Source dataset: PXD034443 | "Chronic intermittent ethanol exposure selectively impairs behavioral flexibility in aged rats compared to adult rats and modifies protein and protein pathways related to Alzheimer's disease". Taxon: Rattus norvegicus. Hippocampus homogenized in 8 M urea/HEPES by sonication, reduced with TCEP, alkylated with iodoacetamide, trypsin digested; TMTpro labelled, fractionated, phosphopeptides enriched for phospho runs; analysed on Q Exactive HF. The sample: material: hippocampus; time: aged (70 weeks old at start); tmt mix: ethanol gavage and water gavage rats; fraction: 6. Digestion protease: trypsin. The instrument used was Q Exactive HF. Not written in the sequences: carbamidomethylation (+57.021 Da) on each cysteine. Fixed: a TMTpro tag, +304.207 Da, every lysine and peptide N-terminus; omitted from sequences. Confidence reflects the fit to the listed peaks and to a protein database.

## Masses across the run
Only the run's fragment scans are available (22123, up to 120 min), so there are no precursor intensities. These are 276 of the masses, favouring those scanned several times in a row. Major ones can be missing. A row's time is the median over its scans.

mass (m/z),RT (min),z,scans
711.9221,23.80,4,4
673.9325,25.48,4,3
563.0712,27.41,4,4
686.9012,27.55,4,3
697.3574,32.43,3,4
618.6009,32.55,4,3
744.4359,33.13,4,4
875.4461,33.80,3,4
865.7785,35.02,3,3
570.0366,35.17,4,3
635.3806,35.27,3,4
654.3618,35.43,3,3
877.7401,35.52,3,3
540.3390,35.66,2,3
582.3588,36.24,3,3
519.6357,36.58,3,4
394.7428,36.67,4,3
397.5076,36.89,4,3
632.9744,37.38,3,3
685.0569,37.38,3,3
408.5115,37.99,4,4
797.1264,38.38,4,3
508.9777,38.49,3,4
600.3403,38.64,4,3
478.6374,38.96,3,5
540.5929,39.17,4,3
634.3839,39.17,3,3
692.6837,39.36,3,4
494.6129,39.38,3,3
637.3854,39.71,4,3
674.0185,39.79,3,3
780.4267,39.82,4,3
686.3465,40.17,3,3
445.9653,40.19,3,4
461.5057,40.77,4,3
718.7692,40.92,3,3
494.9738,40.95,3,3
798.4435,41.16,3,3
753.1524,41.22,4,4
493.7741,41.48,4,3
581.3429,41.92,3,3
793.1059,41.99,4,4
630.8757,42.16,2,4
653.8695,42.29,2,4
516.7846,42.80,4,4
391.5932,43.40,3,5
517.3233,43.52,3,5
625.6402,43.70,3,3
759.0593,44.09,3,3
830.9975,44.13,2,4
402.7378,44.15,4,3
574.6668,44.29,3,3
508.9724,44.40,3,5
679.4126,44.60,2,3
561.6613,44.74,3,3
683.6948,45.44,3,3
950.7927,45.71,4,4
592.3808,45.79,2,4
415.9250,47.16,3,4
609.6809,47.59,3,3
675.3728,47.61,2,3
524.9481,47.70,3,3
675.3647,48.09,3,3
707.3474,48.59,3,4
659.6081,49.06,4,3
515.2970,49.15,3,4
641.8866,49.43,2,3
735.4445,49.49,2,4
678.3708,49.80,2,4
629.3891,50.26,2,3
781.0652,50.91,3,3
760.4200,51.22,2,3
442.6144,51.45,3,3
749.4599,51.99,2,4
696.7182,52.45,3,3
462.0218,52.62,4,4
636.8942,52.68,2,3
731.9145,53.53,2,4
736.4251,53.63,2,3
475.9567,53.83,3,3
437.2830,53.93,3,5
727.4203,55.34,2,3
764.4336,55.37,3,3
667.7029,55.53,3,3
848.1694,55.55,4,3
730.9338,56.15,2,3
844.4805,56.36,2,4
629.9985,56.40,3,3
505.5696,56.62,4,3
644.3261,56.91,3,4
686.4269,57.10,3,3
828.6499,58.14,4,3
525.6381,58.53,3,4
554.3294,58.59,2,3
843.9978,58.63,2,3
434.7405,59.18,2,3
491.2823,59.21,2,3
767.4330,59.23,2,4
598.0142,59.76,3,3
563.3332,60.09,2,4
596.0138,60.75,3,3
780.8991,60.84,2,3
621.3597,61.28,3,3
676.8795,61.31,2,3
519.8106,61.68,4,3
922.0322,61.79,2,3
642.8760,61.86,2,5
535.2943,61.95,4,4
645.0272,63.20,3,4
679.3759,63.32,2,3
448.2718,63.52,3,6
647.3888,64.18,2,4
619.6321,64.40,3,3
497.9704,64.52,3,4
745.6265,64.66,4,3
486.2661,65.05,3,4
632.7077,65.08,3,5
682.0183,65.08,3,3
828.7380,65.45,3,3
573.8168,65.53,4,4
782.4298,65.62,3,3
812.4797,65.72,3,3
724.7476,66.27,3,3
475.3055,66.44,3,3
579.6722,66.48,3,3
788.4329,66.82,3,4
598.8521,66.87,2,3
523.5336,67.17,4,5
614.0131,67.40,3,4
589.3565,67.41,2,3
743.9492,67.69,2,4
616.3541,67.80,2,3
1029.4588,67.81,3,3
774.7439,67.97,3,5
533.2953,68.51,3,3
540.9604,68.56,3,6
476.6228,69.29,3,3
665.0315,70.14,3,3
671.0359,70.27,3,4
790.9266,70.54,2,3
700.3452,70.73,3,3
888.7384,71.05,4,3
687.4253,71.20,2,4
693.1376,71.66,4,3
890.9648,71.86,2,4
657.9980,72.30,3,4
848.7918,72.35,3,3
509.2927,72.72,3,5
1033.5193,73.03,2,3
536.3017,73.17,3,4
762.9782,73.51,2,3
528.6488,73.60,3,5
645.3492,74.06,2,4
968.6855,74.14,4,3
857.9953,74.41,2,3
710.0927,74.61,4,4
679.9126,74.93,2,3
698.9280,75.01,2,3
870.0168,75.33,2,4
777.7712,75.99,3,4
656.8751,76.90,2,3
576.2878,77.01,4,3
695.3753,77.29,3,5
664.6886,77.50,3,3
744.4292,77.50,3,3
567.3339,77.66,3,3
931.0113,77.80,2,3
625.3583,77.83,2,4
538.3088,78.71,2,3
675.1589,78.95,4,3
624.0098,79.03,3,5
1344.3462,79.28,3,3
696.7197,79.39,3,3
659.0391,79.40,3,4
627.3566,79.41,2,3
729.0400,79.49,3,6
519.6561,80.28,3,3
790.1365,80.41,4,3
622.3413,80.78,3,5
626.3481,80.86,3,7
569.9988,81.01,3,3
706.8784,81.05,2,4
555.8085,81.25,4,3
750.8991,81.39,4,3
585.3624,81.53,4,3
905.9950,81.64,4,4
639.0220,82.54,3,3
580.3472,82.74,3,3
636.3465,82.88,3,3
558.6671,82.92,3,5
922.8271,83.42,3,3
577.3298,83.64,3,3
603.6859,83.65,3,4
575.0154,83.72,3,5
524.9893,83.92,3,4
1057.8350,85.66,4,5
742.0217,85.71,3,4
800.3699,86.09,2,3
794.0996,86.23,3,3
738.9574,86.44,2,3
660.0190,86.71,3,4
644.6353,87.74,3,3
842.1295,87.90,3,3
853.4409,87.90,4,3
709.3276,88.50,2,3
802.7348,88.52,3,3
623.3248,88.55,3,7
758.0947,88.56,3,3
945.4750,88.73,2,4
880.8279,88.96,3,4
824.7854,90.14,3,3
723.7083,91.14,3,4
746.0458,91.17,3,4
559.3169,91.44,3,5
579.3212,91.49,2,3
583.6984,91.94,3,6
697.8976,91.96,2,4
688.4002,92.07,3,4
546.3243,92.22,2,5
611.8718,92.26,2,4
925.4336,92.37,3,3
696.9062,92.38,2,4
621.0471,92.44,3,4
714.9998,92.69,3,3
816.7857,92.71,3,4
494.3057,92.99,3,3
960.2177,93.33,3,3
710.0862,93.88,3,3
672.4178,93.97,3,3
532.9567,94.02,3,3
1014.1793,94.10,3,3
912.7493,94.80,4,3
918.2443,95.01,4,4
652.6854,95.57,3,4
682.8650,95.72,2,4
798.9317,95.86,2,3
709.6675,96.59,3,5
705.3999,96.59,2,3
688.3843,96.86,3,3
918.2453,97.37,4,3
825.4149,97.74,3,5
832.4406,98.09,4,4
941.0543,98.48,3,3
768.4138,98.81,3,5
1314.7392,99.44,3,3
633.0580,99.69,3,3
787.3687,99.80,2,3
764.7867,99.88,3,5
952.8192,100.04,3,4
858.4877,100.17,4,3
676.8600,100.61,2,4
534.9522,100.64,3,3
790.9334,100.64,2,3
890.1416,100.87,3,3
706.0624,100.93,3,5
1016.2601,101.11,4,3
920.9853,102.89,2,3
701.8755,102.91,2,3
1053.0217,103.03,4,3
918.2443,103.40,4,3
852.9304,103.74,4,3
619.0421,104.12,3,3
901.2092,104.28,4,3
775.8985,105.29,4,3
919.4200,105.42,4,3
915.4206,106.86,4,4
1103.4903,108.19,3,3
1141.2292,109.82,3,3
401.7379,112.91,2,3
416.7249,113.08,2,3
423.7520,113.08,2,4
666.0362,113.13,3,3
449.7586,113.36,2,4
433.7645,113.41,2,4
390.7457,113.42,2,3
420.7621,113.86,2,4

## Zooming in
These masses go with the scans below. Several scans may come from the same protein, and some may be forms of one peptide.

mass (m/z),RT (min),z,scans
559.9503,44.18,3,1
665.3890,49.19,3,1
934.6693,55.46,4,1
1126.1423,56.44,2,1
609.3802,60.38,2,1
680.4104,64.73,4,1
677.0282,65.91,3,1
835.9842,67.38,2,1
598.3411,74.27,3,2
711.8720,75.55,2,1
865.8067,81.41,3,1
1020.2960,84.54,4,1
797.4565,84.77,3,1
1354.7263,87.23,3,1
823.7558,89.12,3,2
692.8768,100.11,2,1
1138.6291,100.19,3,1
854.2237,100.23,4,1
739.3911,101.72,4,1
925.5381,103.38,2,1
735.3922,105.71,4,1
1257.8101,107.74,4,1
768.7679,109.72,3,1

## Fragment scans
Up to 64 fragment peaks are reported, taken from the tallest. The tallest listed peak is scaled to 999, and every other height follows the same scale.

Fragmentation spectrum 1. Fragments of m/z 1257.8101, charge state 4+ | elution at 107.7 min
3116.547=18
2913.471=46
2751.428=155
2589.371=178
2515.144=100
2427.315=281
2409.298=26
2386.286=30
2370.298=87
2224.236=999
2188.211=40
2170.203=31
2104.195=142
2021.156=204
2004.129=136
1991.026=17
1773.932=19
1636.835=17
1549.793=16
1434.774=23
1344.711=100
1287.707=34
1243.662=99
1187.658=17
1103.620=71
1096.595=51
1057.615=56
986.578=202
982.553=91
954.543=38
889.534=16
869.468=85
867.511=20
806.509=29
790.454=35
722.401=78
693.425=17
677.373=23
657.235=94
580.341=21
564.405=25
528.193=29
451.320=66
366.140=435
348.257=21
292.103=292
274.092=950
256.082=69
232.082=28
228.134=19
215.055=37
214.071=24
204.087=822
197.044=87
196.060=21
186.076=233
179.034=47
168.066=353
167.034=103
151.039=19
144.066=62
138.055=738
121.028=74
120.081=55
Matches:
  FQLLN[Glycan:HexNAc5Hex6Fuc1NeuAc3]FSSSELK, probability 0.90
Protein: Cell adhesion molecule 1 (Cadm1, Q6AYP5)
Explained peaks:
Imm-F	120.081
ox HexNAc fragment	138.055
ox HexNAc fragment	144.066
ox HexNAc-2H2O	168.066
ox HexNAc-H2O	186.076
ox HexNAc	204.087
internal LN	228.134
ox NeuAc-H2O	274.092
ox NeuAc	292.103
ox HexHexNAc	366.140
y1+	451.320
ox Hex2HexNAc	528.193
y2+	564.405
b2+	580.341
ox HexHexNAcNeuAc	657.235
b3+	693.425
b4+	806.509
y5+	867.511
y6+	954.543
Y0+	2021.156
Y1+	2224.236
Y1+Fuc+	2370.298
Y2+	2427.315
Y3+	2589.371
Y4+	2751.428
Y5+	2913.471

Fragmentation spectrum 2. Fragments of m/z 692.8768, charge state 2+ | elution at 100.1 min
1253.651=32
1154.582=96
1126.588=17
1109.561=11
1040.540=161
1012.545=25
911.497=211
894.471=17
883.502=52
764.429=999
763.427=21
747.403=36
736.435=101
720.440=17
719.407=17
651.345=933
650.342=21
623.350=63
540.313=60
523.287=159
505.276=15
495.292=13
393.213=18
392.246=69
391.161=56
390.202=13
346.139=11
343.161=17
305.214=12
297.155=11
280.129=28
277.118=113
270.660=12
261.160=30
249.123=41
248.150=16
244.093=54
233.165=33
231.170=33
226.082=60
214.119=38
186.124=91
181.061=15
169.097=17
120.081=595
Matches:
  SMQLFENVI, probability 0.99
Protein: Calsenilin (Kcnip3, Q9JM47) (or a close relative)
Explained peaks:
Imm-F	120.081
internal NV-CO	186.124
internal NV	214.119
internal EN-H2O	226.082
y2+	231.170
internal LF-CO	233.165
internal EN	244.093
internal FE-CO	249.123
internal LF	261.160
internal FE	277.118
tag ion	305.214
internal ENV	343.161
internal LFE	390.202
internal FEN	391.161
b1+	392.246
a2+	495.292
b2-H2O+	505.276
b2+	523.287
a3+	623.350
b3+	651.345
a4+	736.435
b4-NH3+	747.403
b4+	764.429
a5+	883.502
b5-NH3+	894.471
b5+	911.497
a6+	1012.545
b6+	1040.540
a7+	1126.588
b7+	1154.582
b8+	1253.651

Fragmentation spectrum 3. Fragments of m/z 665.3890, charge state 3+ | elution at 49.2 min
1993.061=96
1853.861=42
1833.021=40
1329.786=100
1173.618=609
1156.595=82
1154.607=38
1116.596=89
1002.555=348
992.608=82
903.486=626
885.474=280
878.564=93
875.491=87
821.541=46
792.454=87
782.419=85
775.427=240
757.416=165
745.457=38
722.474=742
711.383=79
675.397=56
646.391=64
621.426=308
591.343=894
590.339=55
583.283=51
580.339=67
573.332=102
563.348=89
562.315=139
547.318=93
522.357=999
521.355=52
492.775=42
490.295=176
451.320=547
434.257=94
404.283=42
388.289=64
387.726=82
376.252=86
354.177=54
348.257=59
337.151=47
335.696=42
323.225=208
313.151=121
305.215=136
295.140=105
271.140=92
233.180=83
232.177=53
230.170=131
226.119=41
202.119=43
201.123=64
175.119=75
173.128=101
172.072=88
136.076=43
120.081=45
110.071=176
Matches:
  ANTPSQVNGVTVAK, probability 0.99
Protein: Myb-binding protein 1A (Mybbp1a, O35821)
Explained peaks:
internal NG	172.072
internal VT-CO	173.128
internal VT	201.123
internal VNG	271.140
internal NTP-H2O	295.140
tag ion	305.215
internal NTP	313.151
a1+	348.257
b1+	376.252
y1+	451.320
b2+	490.295
y2+	522.357
a3+	563.348
b3-H2O+	573.332
internal PSQVNG	583.283
b3+	591.343
y3+	621.426
y4+	722.474
b5-H2O+	757.416
b5+	775.427
y5+	821.541
a6+	875.491
y6+	878.564
b6-H2O+	885.474
b6+	903.486
y7+	992.608
b7+	1002.555
b8+	1116.596
b9-NH3+	1156.595
b9+	1173.618

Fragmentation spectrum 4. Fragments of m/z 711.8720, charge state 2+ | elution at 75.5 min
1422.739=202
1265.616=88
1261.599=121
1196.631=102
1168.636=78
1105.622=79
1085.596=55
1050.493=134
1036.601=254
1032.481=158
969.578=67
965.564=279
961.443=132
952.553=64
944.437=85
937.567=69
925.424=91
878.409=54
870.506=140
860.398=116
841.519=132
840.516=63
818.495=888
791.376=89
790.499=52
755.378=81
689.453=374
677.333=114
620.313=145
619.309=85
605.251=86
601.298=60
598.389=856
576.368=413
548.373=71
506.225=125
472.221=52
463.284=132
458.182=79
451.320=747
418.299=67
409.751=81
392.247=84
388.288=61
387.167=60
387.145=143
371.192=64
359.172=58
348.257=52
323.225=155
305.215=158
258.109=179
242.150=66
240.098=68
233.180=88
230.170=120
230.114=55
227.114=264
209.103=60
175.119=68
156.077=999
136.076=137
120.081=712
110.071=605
Matches:
  SALLEFACAH, probability 0.99
Protein: Leucyl-cystinyl aminopeptidase (Lnpep, P97629)
Explained peaks:
Imm-H	110.071
Imm-F	120.081
y1+	156.077
y2-H2O+	209.103
y2+	227.114
tag ion	305.215
y3+	387.145
b1+	392.247
y4+	458.182
b2+	463.284
a3+	548.373
b3+	576.368
y5+	605.251
b4+	689.453
a5+	790.499
b5+	818.495
a6+	937.567
b6+	965.564
b7+	1036.601
a8+	1168.636
b8+	1196.631
precursor+	1422.739

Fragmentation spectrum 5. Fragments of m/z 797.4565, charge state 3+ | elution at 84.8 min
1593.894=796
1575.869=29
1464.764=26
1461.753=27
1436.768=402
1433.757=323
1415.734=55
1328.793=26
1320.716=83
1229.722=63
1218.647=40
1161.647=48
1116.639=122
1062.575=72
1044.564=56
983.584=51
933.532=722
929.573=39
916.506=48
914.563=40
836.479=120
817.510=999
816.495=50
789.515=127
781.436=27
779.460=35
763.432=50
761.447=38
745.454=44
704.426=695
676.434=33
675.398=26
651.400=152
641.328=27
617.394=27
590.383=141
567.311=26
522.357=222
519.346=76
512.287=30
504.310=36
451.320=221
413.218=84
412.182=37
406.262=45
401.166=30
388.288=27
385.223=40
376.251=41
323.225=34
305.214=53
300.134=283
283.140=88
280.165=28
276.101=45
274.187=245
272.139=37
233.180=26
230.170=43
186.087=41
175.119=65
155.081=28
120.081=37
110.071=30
Matches:
  TLANLPW[Oxidation]IVEPGQEAK, probability 0.75
  anything else, probability 0.25
Protein: Ankyrin repeat and sterile alpha motif domain-containing protein 1B (Anks1b, P0C6S7), if the peptide is right
Explained peaks:
internal PG	155.081
internal AN	186.087
internal PW[Oxidation]-CO	272.139
internal PGQ	283.140
internal PW[Oxidation]	300.134
tag ion	305.214
b1+	406.262
internal EPGQ	412.182
internal LPW[Oxidation]	413.218
y1+	451.320
internal PW[Oxidation]IV	512.287
b2+	519.346
y2+	522.357
b3+	590.383
internal PW[Oxidation]IVE	641.328
y3+	651.400
a4+	676.434
b4+	704.426
y4-H2O+	761.447
y4+	779.460
a5+	789.515
b5+	817.510
y5+	836.479
b6+	914.563
y6-NH3+	916.506
y6+	933.532
y7-H2O+	1044.564
y7+	1062.575
b7+	1116.639
y8+	1161.647
b8+	1229.722
b9+	1328.793
b12-H2O+	1593.894

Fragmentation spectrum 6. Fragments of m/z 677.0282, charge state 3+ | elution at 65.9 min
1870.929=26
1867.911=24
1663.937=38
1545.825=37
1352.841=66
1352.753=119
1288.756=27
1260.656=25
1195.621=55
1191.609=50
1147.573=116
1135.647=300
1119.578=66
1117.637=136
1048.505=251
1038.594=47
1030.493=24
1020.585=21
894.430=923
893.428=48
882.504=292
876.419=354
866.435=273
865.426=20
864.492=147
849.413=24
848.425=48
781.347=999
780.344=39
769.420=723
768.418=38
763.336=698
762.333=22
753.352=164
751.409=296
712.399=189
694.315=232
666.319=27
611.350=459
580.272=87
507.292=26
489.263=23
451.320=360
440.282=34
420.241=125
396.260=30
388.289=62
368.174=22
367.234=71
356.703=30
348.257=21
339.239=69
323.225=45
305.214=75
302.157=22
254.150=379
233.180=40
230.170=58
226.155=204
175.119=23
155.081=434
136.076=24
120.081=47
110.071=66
Matches:
  DCNSLPGVLGTCK, probability 0.80
  DCNSIPGVLGTCK, probability 0.15
The sequence fits with Ile and with Leu.
Protein: Ephrin type-A receptor 7 (Epha7, P54759)
Explained peaks (top candidate):
internal PG	155.081
internal PGV	254.150
tag ion	305.214
y3++	356.703
internal LPGV	367.234
b1+	420.241
y1+	451.320
b2+	580.272
y2+	611.350
a3+	666.319
b3+	694.315
y3+	712.399
y4-H2O+	751.409
a4+	753.352
b4-H2O+	763.336
y4+	769.420
b4+	781.347
y5-H2O+	864.492
a5+	866.435
b5-H2O+	876.419
y5+	882.504
b5+	894.430
y7-H2O+	1020.585
b7-H2O+	1030.493
y7+	1038.594
b7+	1048.505
y8-H2O+	1117.637
a8+	1119.578
y8+	1135.647
b8+	1147.573
b9+	1260.656

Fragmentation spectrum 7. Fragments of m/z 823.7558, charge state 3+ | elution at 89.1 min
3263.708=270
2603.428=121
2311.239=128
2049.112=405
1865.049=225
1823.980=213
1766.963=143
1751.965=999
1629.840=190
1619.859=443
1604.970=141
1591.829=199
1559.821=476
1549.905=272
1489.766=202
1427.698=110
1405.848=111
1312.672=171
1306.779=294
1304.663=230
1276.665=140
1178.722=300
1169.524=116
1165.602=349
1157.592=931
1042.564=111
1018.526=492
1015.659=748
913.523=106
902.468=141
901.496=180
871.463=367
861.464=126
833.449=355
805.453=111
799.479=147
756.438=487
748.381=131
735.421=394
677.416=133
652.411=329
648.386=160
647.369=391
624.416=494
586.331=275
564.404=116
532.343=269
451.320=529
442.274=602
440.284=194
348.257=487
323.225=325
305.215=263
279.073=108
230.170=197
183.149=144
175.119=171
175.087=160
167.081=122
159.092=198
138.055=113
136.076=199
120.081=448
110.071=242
Matches:
  HPIFNEDFFFDGLGPASVR, probability 0.99
Protein: C2 calcium-dependent domain containing 4C (C2cd4c, A0ABK0LDH7)
Explained peaks:
Imm-H	110.071
Imm-F	120.081
y1+	175.119
tag ion	305.215
b1+	442.274
y6+	586.331
a3+	624.416
b3+	652.411
y8+	756.438
b4+	799.479
y9+	871.463
b5+	913.523
y10+	1018.526
b6+	1042.564
b7+	1157.592
y11+	1165.602
a8+	1276.665
b8+	1304.663
y12+	1312.672
y13+	1427.698

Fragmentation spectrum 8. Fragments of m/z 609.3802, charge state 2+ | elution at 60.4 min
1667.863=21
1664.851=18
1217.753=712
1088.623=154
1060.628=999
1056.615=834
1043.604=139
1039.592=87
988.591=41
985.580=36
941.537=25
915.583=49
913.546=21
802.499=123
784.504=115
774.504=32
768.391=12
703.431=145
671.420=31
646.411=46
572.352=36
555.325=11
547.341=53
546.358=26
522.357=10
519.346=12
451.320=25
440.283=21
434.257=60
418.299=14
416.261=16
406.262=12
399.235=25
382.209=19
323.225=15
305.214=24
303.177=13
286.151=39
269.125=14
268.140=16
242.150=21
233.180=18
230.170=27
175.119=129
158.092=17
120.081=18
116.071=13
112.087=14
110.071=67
Matches:
  ELVGVLQR, probability 0.99
Protein: Phospholysine phosphohistidine inorganic pyrophosphate phosphatase (Lhpp, Q5I0D5)
Explained peaks:
Imm-R-NH3	112.087
y1-NH3+	158.092
y1+	175.119
y2-NH3+	286.151
y2+	303.177
tag ion	305.214
y3-NH3+	399.235
a1+	406.262
y3+	416.261
b1+	434.257
a2+	519.346
b2+	547.341
y5-NH3+	555.325
y5+	572.352
b3+	646.411
y6+	671.420
b4+	703.431
a5+	774.504
y7+	784.504
b5+	802.499
b6+	915.583
precursor+	1217.753

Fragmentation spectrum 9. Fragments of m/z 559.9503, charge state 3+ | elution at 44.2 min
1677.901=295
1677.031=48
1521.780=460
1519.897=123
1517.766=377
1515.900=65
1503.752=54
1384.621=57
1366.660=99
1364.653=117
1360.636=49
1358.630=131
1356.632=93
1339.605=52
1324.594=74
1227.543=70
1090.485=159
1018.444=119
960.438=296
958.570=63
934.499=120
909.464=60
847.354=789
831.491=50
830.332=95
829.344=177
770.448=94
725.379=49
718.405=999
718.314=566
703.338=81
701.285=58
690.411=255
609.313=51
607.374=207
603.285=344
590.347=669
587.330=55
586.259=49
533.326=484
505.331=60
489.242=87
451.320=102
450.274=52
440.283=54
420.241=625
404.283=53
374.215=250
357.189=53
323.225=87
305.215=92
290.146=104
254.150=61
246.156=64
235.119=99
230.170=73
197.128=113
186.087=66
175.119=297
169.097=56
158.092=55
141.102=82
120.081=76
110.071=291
Matches:
  DLGQIEDNDQAR, probability 0.99
Protein: Disco-interacting protein 2 homolog C (Dip2c, D3ZZB0)
Explained peaks:
y1-NH3+	158.092
y1+	175.119
internal GQ	186.087
y2+	246.156
tag ion	305.215
y3-NH3+	357.189
y3+	374.215
b1+	420.241
y4+	489.242
a2+	505.331
b2+	533.326
y5-NH3+	586.259
b3+	590.347
y5+	603.285
a4+	690.411
y6-NH3+	701.285
y6+	718.314
b4+	718.405
y7-H2O+	829.344
y7-NH3+	830.332
b5+	831.491
y7+	847.354
y8+	960.438

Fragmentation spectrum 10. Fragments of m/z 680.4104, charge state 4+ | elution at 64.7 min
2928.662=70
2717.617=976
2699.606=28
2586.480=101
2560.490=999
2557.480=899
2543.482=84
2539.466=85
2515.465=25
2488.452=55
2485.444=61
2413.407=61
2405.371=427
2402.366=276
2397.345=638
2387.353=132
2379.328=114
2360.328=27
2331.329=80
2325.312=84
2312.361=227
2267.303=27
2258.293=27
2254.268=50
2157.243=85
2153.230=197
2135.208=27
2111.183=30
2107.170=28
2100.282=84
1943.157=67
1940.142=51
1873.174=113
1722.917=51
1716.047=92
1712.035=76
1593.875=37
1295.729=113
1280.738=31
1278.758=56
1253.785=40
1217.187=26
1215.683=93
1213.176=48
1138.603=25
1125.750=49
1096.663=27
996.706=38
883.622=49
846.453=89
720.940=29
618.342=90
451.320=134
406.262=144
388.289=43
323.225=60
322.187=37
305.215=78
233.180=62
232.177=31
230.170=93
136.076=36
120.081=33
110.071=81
Matches:
  TPDLDKWEEIKK, probability 0.90
Protein: RPTOR independent companion of MTOR, complex 2 (Rictor, A0A8I5ZNG4)
Explained peaks:
tag ion	305.215
b1+	406.262
y1+	451.320
b3+	618.342
y6++	720.940
b5+	846.453
y2+	883.622
y3+	996.706
y4+	1125.750
b6+	1278.758
b8+	1593.875
b9+	1722.917
y7+	1873.174

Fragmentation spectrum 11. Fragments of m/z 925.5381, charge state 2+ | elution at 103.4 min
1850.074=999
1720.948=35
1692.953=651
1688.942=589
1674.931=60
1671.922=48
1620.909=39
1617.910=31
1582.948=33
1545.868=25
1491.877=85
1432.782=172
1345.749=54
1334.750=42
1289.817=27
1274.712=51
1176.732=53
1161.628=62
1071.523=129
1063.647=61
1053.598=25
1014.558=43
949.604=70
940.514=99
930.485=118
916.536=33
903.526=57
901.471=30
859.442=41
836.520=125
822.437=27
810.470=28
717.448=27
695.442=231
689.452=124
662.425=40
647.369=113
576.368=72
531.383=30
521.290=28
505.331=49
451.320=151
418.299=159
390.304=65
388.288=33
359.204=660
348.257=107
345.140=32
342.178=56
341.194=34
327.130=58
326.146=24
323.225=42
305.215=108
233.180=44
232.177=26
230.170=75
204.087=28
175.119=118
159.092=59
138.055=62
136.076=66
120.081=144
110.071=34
Matches:
  LSALFINLISDPSR, probability 0.99
Protein: Serine/threonine-protein phosphatase 4 regulatory subunit 1 (Ppp4r1, Q8VI02)
Explained peaks:
Imm-F	120.081
y1+	175.119
tag ion	305.215
y3-H2O+	341.194
y3-NH3+	342.178
y3+	359.204
a1+	390.304
b1+	418.299
b2+	505.331
b3+	576.368
b4+	689.452
b5+	836.520
y8+	901.471
precursor-H2O++	916.536
b6+	949.604
y9+	1014.558
b7+	1063.647
y10+	1161.628
b8+	1176.732
y11+	1274.712
b9+	1289.817
y12+	1345.749
y13+	1432.782
b11+	1491.877
precursor+	1850.074

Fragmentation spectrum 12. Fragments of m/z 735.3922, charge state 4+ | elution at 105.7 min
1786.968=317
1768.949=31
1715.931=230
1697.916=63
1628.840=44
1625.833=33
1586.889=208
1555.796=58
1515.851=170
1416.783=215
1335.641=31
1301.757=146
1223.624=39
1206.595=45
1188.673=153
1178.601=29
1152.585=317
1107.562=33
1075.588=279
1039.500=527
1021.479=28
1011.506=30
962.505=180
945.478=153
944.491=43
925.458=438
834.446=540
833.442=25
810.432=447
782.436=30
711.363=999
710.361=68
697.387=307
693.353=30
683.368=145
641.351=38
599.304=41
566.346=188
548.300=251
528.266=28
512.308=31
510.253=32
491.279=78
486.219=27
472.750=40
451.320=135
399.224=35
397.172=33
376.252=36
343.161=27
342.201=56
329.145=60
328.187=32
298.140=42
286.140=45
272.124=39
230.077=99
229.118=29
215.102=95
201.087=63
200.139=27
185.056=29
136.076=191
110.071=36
Matches:
  ADGYVDNLAEAVDLLLQHMDK, probability 0.99
Protein: Phospholysine phosphohistidine inorganic pyrophosphate phosphatase (Lhpp, Q5I0D5)
Explained peaks:
Imm-H	110.071
Imm-Y	136.076
internal AE	201.087
internal VD	215.102
internal DL	229.118
internal DN	230.077
internal AEA	272.124
internal AVD	286.140
internal VDL	328.187
internal VDN	329.145
internal DLL	342.201
internal DNL	343.161
b1+	376.252
internal AVDL	399.224
y1+	451.320
y5-H2O++	472.750
b2+	491.279
internal LQHM	510.253
b3+	548.300
y2+	566.346
a4+	683.368
b4-H2O+	693.353
y3+	697.387
b4+	711.363
a5+	782.436
b5+	810.432
y4+	834.446
b6+	925.458
y5-H2O+	944.491
y5-NH3+	945.478
y5+	962.505
a7+	1011.506
b7+	1039.500
y6+	1075.588
b8+	1152.585
b19-NH3++	1178.601
y7+	1188.673
b9-NH3+	1206.595
b9+	1223.624
y8+	1301.757
b10-NH3+	1335.641
y9+	1416.783
y10+	1515.851
y11+	1586.889
y12-H2O+	1697.916
y12+	1715.931
y13-H2O+	1768.949
y13+	1786.968

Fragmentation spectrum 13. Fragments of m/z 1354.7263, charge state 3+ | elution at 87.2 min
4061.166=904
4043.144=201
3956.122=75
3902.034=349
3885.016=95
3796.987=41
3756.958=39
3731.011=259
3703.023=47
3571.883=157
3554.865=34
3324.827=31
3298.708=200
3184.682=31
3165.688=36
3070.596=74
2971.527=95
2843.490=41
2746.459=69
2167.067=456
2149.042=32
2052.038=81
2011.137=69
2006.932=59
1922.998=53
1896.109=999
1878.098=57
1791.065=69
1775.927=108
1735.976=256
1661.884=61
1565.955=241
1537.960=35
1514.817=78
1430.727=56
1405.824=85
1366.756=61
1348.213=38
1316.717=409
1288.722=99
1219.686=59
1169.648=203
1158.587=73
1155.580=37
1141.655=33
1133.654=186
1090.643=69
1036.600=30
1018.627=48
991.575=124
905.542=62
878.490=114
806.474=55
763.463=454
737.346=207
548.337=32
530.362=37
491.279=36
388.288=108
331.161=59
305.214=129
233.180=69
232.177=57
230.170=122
Matches:
  GEMDKFPTFNFEDPKFEVLDKPQS, probability 0.99
Protein: ATP synthase peripheral stalk subunit F6, mitochondrial (Atp5pf, P21571)
Explained peaks:
tag ion	305.214
y3+	331.161
b2+	491.279
internal PK	530.362
internal DK	548.337
b4+	737.346
y4+	763.463
internal PKFE	806.474
y5+	878.490
internal PKFEV	905.542
y6+	991.575
internal PKFEVL	1018.627
y7+	1090.643
a5+	1141.655
b5+	1169.648
y8+	1219.686
a6+	1288.722
b6+	1316.717
y9+	1366.756
b8+	1514.817
b9+	1661.884
b10+	1775.927
y11-H2O+	1878.098
y11+	1896.109
b11+	1922.998
y12+	2011.137
b12+	2052.038
b13-H2O+	2149.042
b13+	2167.067
y18+	2746.459
b16+	2843.490
b19+	3184.682
y22-NH3+	3554.865
y22+	3571.883

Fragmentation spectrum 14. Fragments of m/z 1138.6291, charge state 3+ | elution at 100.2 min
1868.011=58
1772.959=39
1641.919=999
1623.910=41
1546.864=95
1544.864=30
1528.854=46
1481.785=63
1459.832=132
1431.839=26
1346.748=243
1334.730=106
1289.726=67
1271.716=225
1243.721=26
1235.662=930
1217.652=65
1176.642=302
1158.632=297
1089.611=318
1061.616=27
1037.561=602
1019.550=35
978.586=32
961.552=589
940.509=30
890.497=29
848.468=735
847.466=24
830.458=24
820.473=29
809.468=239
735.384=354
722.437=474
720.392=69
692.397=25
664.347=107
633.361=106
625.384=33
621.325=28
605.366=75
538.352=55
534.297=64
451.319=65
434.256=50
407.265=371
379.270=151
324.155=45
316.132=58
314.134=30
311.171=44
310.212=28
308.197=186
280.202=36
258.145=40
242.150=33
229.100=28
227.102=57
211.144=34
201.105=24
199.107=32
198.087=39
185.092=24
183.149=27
Matches:
  ETEALLQSIGISPEPPLVPTPMSPSSK, probability 0.99
Protein: Dynein cytoplasmic 1 intermediate chain 1D (A0A173DW41)
Explained peaks:
internal PL-CO	183.149
internal SP	185.092
internal PT	199.107
internal PM-CO	201.105
internal PL	211.144
internal PE	227.102
internal PM	229.100
internal LQ	242.150
internal SIG	258.145
internal PPL	308.197
internal PLV	310.212
internal SPE	314.134
internal PMS	316.132
internal PEP	324.155
internal PPLV	407.265
b1+	434.256
y1+	451.319
y2+	538.352
internal PPLVPT	605.366
y3+	625.384
internal PEPPLV	633.361
b3+	664.347
y4+	722.437
b4+	735.384
y5+	809.468
a5+	820.473
b5-H2O+	830.458
b5+	848.468
y6+	940.509
b6+	961.552
y7-H2O+	1019.550
y7+	1037.561
a7+	1061.616
b7+	1089.611
b8-H2O+	1158.632
b8+	1176.642
y9-H2O+	1217.652
y9+	1235.662
b9-H2O+	1271.716
b9+	1289.726
y10+	1334.730
b10+	1346.748
a11+	1431.839
b11+	1459.832
b12-H2O+	1528.854
y12+	1544.864
b12+	1546.864
y13-H2O+	1623.910
y13+	1641.919
b14+	1772.959
y15+	1868.011

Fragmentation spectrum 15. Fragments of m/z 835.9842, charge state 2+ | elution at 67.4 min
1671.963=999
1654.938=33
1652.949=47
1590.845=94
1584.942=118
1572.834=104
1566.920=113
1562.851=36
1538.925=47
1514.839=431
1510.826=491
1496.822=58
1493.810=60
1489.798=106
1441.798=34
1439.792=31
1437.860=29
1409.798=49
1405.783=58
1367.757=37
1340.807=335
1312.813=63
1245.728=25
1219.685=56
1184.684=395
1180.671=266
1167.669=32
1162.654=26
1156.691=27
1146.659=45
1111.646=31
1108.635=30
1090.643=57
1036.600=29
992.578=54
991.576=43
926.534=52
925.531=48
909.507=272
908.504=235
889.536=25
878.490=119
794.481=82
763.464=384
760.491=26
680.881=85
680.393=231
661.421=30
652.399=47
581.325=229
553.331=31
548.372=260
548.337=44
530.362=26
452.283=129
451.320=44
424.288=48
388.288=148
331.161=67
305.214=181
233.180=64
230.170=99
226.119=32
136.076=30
Compared with scan 13, the neutral mass is about 2391.20 Da lighter. Shared peaks include scan 13's y3+, y4+, y5+, y6+, y7+ and y8+. Shifted by that mass: scan 13's b16+ to 452.283 (b1+ here).
Matches:
  FEVLDKPQS, probability 0.99
Protein: ATP synthase peripheral stalk subunit F6, mitochondrial (Atp5pf, P21571)
Explained peaks:
tag ion	305.214
y3+	331.161
a1+	424.288
b1+	452.283
a2+	553.331
b2+	581.325
a3+	652.399
internal LDK	661.421
b3+	680.393
internal VLDK	760.491
y4+	763.464
y5+	878.490
b5+	908.504
b5+ 13C	909.507
y6+	991.576
y7+	1090.643
y8+	1219.685
a6+	1312.813
b6+	1340.807
b7+	1437.860

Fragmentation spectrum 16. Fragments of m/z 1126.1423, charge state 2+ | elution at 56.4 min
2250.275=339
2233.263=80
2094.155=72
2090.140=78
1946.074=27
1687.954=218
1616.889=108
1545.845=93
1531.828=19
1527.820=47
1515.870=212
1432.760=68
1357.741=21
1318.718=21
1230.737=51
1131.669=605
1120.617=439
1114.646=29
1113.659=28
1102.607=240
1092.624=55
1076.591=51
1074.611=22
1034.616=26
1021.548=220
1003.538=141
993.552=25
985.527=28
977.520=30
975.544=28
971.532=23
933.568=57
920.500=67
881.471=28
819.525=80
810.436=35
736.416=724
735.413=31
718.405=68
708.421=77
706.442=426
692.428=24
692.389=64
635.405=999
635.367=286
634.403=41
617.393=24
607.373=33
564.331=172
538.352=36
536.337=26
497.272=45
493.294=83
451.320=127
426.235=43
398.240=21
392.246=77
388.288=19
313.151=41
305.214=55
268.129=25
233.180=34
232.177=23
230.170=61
Matches:
  STAATPSTVPTNIAPSK, probability 0.99
Protein: Mitochondrial antiviral-signaling protein (Mavs, Q66HG9)
Explained peaks:
tag ion	305.214
internal PTN	313.151
b1+	392.246
internal PTNI	426.235
y1+	451.320
b2+	493.294
internal PTNIA	497.272
a3+	536.337
y2+	538.352
b3+	564.331
a4+	607.373
y3-H2O+	617.393
b4+	635.367
y3+	635.405
y4+	706.442
a5+	708.421
b5-H2O+	718.405
b5+	736.416
y5+	819.525
b7+	920.500
y6+	933.568
a8+	993.552
b8-H2O+	1003.538
b8+	1021.548
y7+	1034.616
a9+	1092.624
b9-H2O+	1102.607
y8-H2O+	1113.659
y8-NH3+	1114.646
b9+	1120.617
y8+	1131.669
y9+	1230.737
b11+	1318.718
b12+	1432.760
y12+	1515.870
b13-H2O+	1527.820
b13+	1545.845
b14+	1616.889
y14+	1687.954

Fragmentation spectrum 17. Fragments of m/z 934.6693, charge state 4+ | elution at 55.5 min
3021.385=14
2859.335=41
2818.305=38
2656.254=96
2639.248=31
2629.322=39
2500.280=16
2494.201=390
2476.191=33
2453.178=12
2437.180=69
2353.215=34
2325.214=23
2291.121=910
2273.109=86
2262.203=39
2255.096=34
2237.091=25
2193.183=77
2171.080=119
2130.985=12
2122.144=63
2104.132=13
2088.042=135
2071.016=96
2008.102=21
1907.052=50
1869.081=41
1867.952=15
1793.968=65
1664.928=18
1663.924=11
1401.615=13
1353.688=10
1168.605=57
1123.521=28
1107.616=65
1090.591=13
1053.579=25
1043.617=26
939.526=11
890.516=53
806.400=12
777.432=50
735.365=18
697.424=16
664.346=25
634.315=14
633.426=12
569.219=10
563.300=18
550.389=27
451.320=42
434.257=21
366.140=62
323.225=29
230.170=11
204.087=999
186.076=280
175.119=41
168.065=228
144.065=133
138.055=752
Matches:
  EETLLYDN[Glycan:HexNAc5Hex3Fuc1]ATSSVADR, probability 0.90
Protein: Leucyl-cystinyl aminopeptidase (Lnpep, P97629)
Explained peaks:
ox HexNAc fragment	138.055
ox HexNAc fragment	144.065
ox HexNAc-2H2O	168.065
y1+	175.119
ox HexNAc-H2O	186.076
ox HexNAc	204.087
ox HexHexNAc	366.140
b1+	434.257
b2+	563.300
y6+	634.315
b3+	664.346
y7+	735.365
b4+	777.432
y8+	806.400
b5+	890.516
b6+	1053.579
b7+	1168.605
b9+	1353.688
Y0+	2088.042
Y1+	2291.121
Y1+Fuc+	2437.180
Y2+	2494.201
Y3+	2656.254
Y4+	2818.305

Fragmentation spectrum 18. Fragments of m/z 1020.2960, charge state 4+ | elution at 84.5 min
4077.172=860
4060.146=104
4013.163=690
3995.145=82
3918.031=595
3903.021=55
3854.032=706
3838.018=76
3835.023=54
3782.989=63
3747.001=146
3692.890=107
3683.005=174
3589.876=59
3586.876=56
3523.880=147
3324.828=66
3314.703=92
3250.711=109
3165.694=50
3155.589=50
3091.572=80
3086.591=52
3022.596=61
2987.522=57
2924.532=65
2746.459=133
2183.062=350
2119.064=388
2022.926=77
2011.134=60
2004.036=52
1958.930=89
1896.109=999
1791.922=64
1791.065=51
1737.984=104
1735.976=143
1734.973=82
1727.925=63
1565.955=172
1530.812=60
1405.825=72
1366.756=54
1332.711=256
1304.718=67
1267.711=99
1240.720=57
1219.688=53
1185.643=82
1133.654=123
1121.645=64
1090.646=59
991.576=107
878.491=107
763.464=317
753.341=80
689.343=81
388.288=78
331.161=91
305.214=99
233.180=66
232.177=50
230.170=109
Relative to scan 13, this peptide measures about 16.00 Da heavier. Recurring here: scan 13's y5+, y6+, y7+, y8+, y9+, y11+, y12+ and y18+. Shifted by that mass: that scan's b4+ to 753.341, b5+ to 1185.643, b6+ to 1332.711, b8+ to 1530.812, b10+ to 1791.922.
Matches:
  GEM[Oxidation]DKFPTFNFEDPKFEVLDKPQS, probability 0.99
Protein: ATP synthase peripheral stalk subunit F6, mitochondrial (Atp5pf, P21571)
Explained peaks:
tag ion	305.214
y3+	331.161
b4-CH4SO+	689.343
b4+	753.341
y4+	763.464
y5+	878.491
y6+	991.576
y7+	1090.646
b5-CH4SO+	1121.645
b5+	1185.643
y8+	1219.688
a6+	1304.718
b6+	1332.711
y9+	1366.756
b8+	1530.812
b10-CH4SO+	1727.925
b10+	1791.922
y11+	1896.109
b12-CH4SO+	2004.036
y12+	2011.134
b13-CH4SO+	2119.064
b13+	2183.062
y18+	2746.459
b17-CH4SO+	2924.532
y22-CH4SO+	3523.880

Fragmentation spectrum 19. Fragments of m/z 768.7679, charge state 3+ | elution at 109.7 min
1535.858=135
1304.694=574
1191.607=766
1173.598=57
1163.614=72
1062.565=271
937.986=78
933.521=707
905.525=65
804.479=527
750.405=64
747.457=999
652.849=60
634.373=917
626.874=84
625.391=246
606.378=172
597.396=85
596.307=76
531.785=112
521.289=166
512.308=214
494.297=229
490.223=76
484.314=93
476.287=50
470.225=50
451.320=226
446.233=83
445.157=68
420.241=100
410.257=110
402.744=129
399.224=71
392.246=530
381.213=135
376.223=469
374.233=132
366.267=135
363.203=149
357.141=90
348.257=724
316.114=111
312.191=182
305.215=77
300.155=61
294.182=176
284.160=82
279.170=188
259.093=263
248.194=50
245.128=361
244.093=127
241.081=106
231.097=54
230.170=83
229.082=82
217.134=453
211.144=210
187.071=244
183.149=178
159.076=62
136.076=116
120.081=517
Matches:
  DTLLGEEELPLTSLLPFL, probability 0.99
Protein: C2 calcium-dependent domain containing 4C (C2cd4c, A0ABK0LDH7)
Explained peaks:
Imm-F	120.081
internal GE-CO	159.076
internal LP-CO	183.149
internal GE	187.071
internal LP	211.144
internal PF-CO	217.134
internal EE-CO	231.097
internal EE-H2O	241.081
internal PF	245.128
internal EE	259.093
y2+	279.170
internal PLT-H2O	294.182
internal LGE	300.155
tag ion	305.215
internal PLT	312.191
internal GEE	316.114
y3+	376.223
a1+	392.246
internal PLTS	399.224
b1+	420.241
internal GEEE	445.157
internal PLTSL	512.308
b2+	521.289
a3+	606.378
internal PLTSLL	625.391
b3+	634.373
b4+	747.457
b5+	804.479
a6+	905.525
b6+	933.521
b7+	1062.565
a8+	1163.614
b8-H2O+	1173.598
b8+	1191.607
b9+	1304.694

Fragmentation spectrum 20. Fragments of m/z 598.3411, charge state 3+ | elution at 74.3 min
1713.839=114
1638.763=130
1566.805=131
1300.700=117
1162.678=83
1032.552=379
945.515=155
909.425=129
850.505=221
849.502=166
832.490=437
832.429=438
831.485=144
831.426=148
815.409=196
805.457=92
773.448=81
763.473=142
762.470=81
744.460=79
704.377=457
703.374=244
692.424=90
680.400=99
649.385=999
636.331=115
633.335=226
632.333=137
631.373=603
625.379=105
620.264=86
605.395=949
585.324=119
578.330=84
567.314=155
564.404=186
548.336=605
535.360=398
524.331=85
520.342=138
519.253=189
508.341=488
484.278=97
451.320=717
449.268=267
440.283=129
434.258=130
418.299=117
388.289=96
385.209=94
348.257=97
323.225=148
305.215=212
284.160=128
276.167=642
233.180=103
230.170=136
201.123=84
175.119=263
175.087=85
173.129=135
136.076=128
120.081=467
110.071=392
Matches:
  GSVTISLQALQDTR, probability 0.99
Protein: Leucyl-cystinyl aminopeptidase (Lnpep, P97629)
Explained peaks:
y1+	175.119
y2+	276.167
tag ion	305.215
b2+	449.268
y4+	519.253
a3+	520.342
b3+	548.336
b4-H2O+	631.373
y5+	632.333
b4+	649.385
y6+	703.374
b5-H2O+	744.460
b5+	762.470
y7+	831.426
b6-H2O+	831.485
b6+	849.502

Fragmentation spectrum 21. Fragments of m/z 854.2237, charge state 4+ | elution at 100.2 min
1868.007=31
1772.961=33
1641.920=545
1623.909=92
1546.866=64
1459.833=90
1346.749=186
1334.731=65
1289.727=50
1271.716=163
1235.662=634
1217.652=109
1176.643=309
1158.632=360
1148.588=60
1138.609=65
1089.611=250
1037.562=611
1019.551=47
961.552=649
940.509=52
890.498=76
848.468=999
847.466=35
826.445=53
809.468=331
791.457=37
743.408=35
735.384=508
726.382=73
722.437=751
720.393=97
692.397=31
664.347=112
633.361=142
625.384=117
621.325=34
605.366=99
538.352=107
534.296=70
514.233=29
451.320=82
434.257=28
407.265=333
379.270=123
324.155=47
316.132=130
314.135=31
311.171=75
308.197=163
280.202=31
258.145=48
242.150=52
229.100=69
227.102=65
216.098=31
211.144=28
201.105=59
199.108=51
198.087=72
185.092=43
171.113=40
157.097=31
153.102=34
Same neutral mass as scan 14, at another charge and at about the same time. Recurring here: scan 14's y4+, y5+, y6+, y7+, y9+, y10+, y13+ and y15+.
Matches:
  ETEALLQSIGISPEPPLVPTPMSPSSK, probability 0.99
Protein: Dynein cytoplasmic 1 intermediate chain 1D (A0A173DW41)
Explained peaks:
internal SP-CO	157.097
internal IG	171.113
internal SP	185.092
internal QS-H2O	198.087
internal PT	199.108
internal PM-CO	201.105
internal PL	211.144
internal QS	216.098
internal PE	227.102
internal PM	229.100
internal LQ	242.150
internal SIG	258.145
internal PPL	308.197
internal SPE	314.135
internal PMS	316.132
internal PEP	324.155
internal PPLV	407.265
b1+	434.257
y1+	451.320
internal PTPMS	514.233
y2+	538.352
internal PPLVPT	605.366
y3+	625.384
internal PEPPLV	633.361
b3+	664.347
y4+	722.437
b4+	735.384
y5-H2O+	791.457
y5+	809.468
b5+	848.468
y6+	940.509
b6+	961.552
y7-H2O+	1019.551
y7+	1037.562
b7+	1089.611
y8+	1138.609
b8-H2O+	1158.632
b8+	1176.643
y9-H2O+	1217.652
y9+	1235.662
b9-H2O+	1271.716
b9+	1289.727
y10+	1334.731
b10+	1346.749
b11+	1459.833
b12+	1546.866
y13-H2O+	1623.909
y13+	1641.920
b14+	1772.961
y15+	1868.007

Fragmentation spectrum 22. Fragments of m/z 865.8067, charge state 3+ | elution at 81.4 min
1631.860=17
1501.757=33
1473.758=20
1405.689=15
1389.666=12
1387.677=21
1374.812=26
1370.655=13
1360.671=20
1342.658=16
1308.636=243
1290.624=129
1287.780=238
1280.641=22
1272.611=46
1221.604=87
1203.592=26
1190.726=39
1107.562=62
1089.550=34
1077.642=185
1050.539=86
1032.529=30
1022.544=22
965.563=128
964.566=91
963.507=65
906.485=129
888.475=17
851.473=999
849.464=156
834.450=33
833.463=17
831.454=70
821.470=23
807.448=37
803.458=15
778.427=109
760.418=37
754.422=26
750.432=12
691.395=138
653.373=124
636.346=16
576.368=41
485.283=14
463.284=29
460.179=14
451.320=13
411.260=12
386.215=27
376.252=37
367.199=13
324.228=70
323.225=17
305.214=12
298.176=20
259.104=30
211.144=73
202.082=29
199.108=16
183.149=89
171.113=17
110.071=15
Matches:
  ASLDSAGGSGNSPILLPTPAVGGPR, probability 0.99
Protein: Rhotekin (Rtkn, Q6V7V2)
Explained peaks:
internal AV	171.113
internal PI-CO	183.149
internal PT	199.108
internal NS	202.082
internal PI	211.144
internal SGN	259.104
internal SPI	298.176
tag ion	305.214
internal PIL	324.228
internal PTPA	367.199
b1+	376.252
y4+	386.215
internal SPIL	411.260
b2+	463.284
y5+	485.283
b3+	576.368
y7-NH3+	636.346
y7+	653.373
b4+	691.395
a5+	750.432
y8+	754.422
b5-H2O+	760.418
b5+	778.427
a6+	821.470
b6-H2O+	831.454
y9-H2O+	833.463
y9-NH3+	834.450
b6+	849.464
y9+	851.473
b7-H2O+	888.475
b7+	906.485
b8+	963.507
y10+	964.566
a9+	1022.544
b9-H2O+	1032.529
b9+	1050.539
y11+	1077.642
b10-H2O+	1089.550
b10+	1107.562
y12+	1190.726
b11-H2O+	1203.592
b11+	1221.604
a12+	1280.641
y13+	1287.780
b12-H2O+	1290.624
b12+	1308.636
y14+	1374.812
b13-H2O+	1387.677
b13+	1405.689
b14-NH3+	1501.757
b15+	1631.860

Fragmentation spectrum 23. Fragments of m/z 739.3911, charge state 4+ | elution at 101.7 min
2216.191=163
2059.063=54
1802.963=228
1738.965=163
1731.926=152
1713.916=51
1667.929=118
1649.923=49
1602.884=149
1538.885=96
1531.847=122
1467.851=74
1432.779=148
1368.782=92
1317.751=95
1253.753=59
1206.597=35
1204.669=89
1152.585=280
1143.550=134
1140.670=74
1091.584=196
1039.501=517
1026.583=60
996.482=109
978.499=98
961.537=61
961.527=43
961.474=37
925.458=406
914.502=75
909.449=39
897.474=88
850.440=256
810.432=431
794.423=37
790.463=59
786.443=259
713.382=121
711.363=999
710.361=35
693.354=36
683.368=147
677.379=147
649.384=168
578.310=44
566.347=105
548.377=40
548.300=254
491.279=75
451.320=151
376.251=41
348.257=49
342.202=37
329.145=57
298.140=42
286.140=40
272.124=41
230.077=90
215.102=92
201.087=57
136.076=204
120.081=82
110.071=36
Compared with scan 12, the neutral mass is about 16.00 Da heavier. Shared peaks include that scan's b3+, b4+, b5+, b6+, b7+, b8+, y1+ and y2+. Moved by the same mass: that scan's y3+ to 713.382, y4+ to 850.440, y5+ to 978.499, y6+ to 1091.584, y7+ to 1204.669.
Matches:
  ADGYVDNLAEAVDLLLQHM[Oxidation]DK, probability 0.99
Protein: Phospholysine phosphohistidine inorganic pyrophosphate phosphatase (Lhpp, Q5I0D5)
Explained peaks:
Imm-H	110.071
Imm-Y	136.076
internal AE	201.087
internal VD	215.102
internal DN	230.077
internal AEA	272.124
internal AVD	286.140
internal VDN	329.145
internal DLL	342.202
a1+	348.257
b1+	376.251
y1+	451.320
b2+	491.279
b3+	548.300
y2+	566.347
y3-CH4SO+	649.384
a4+	683.368
b4-H2O+	693.354
b4+	711.363
y3+	713.382
y4-CH4SO+	786.443
b5+	810.432
y4+	850.440
y5-CH4SO+	914.502
b6+	925.458
y5-NH3+	961.474
y5+	978.499
b7+	1039.501
y6+	1091.584
y7-CH4SO+	1140.670
b8+	1152.585
y7+	1204.669
b9-NH3+	1206.597
y8-CH4SO+	1253.753
y8+	1317.751
y9-CH4SO+	1368.782
y9+	1432.779
y10-CH4SO+	1467.851
y10+	1531.847
y11-CH4SO+	1538.885
y11+	1602.884
y12-CH4SO+	1667.929
y12-H2O+	1713.916
y12+	1731.926
y13-CH4SO+	1738.965
y13+	1802.963

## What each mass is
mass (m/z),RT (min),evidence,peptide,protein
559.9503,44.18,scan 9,DLGQIEDNDQAR,Dip2c
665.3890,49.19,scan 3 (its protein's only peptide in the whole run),ANTPSQVNGVTVAK,Mybbp1a (rests on one peptide)
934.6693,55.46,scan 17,EETLLYDN[Glycan:HexNAc5Hex3Fuc1]ATSSVADR,Lnpep
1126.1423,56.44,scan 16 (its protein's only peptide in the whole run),STAATPSTVPTNIAPSK,Mavs (rests on one peptide)
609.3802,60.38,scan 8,ELVGVLQR,Lhpp
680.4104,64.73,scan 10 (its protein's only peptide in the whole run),TPDLDKWEEIKK,Rictor (rests on one peptide)
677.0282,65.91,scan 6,DCNSLPGVLGTCK (I or L uncertain),Epha7
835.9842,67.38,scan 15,FEVLDKPQS,Atp5pf
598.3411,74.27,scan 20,GSVTISLQALQDTR,Lnpep
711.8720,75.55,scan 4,SALLEFACAH,Lnpep
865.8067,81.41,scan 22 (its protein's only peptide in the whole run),ASLDSAGGSGNSPILLPTPAVGGPR,Rtkn (rests on one peptide)
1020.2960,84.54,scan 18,GEM[Oxidation]DKFPTFNFEDPKFEVLDKPQS,Atp5pf
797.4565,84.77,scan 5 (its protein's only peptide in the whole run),TLANLPW[Oxidation]IVEPGQEAK (uncertain),"Anks1b, if the peptide is right (rests on one peptide)"
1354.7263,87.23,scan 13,GEMDKFPTFNFEDPKFEVLDKPQS,Atp5pf
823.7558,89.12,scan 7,HPIFNEDFFFDGLGPASVR,C2cd4c
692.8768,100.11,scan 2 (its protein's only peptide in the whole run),SMQLFENVI,Kcnip3 (or a close relative) (rests on one peptide)
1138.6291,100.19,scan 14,ETEALLQSIGISPEPPLVPTPMSPSSK,Dynein cytoplasmic 1 intermediate chain 1D (A0A173DW41)
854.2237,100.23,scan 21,ETEALLQSIGISPEPPLVPTPMSPSSK,Dynein cytoplasmic 1 intermediate chain 1D (A0A173DW41)
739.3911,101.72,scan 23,ADGYVDNLAEAVDLLLQHM[Oxidation]DK,Lhpp
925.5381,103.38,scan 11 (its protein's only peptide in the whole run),LSALFINLISDPSR,Ppp4r1 (rests on one peptide)
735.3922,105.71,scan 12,ADGYVDNLAEAVDLLLQHMDK,Lhpp
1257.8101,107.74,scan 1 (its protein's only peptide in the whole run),FQLLN[Glycan:HexNAc5Hex6Fuc1NeuAc3]FSSSELK,Cadm1 (rests on one peptide)
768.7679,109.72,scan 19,DTLLGEEELPLTSLLPFL,C2cd4c

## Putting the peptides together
- Scans 4, 17 and 20: 3 peptides of Leucyl-cystinyl aminopeptidase (Lnpep, P97629). These scans cover residues 192-205, 440-455 and 821-830 of its 1025 residues.
- Scans 7 and 19: 2 peptides of C2 calcium-dependent domain containing 4C (C2cd4c, A0ABK0LDH7). These scans cover residues 369-387 and 405-422 of its 422 residues.
- Scans 8, 12 and 23: 2 peptides of Phospholysine phosphohistidine inorganic pyrophosphate phosphatase (Lhpp, Q5I0D5). These scans cover residues 63-70 and 250-270 of its 270 residues.
- Scans 13, 15 and 18: 2 peptides of ATP synthase peripheral stalk subunit F6, mitochondrial (Atp5pf, P21571). These scans cover residues 85-108 of its 108 residues.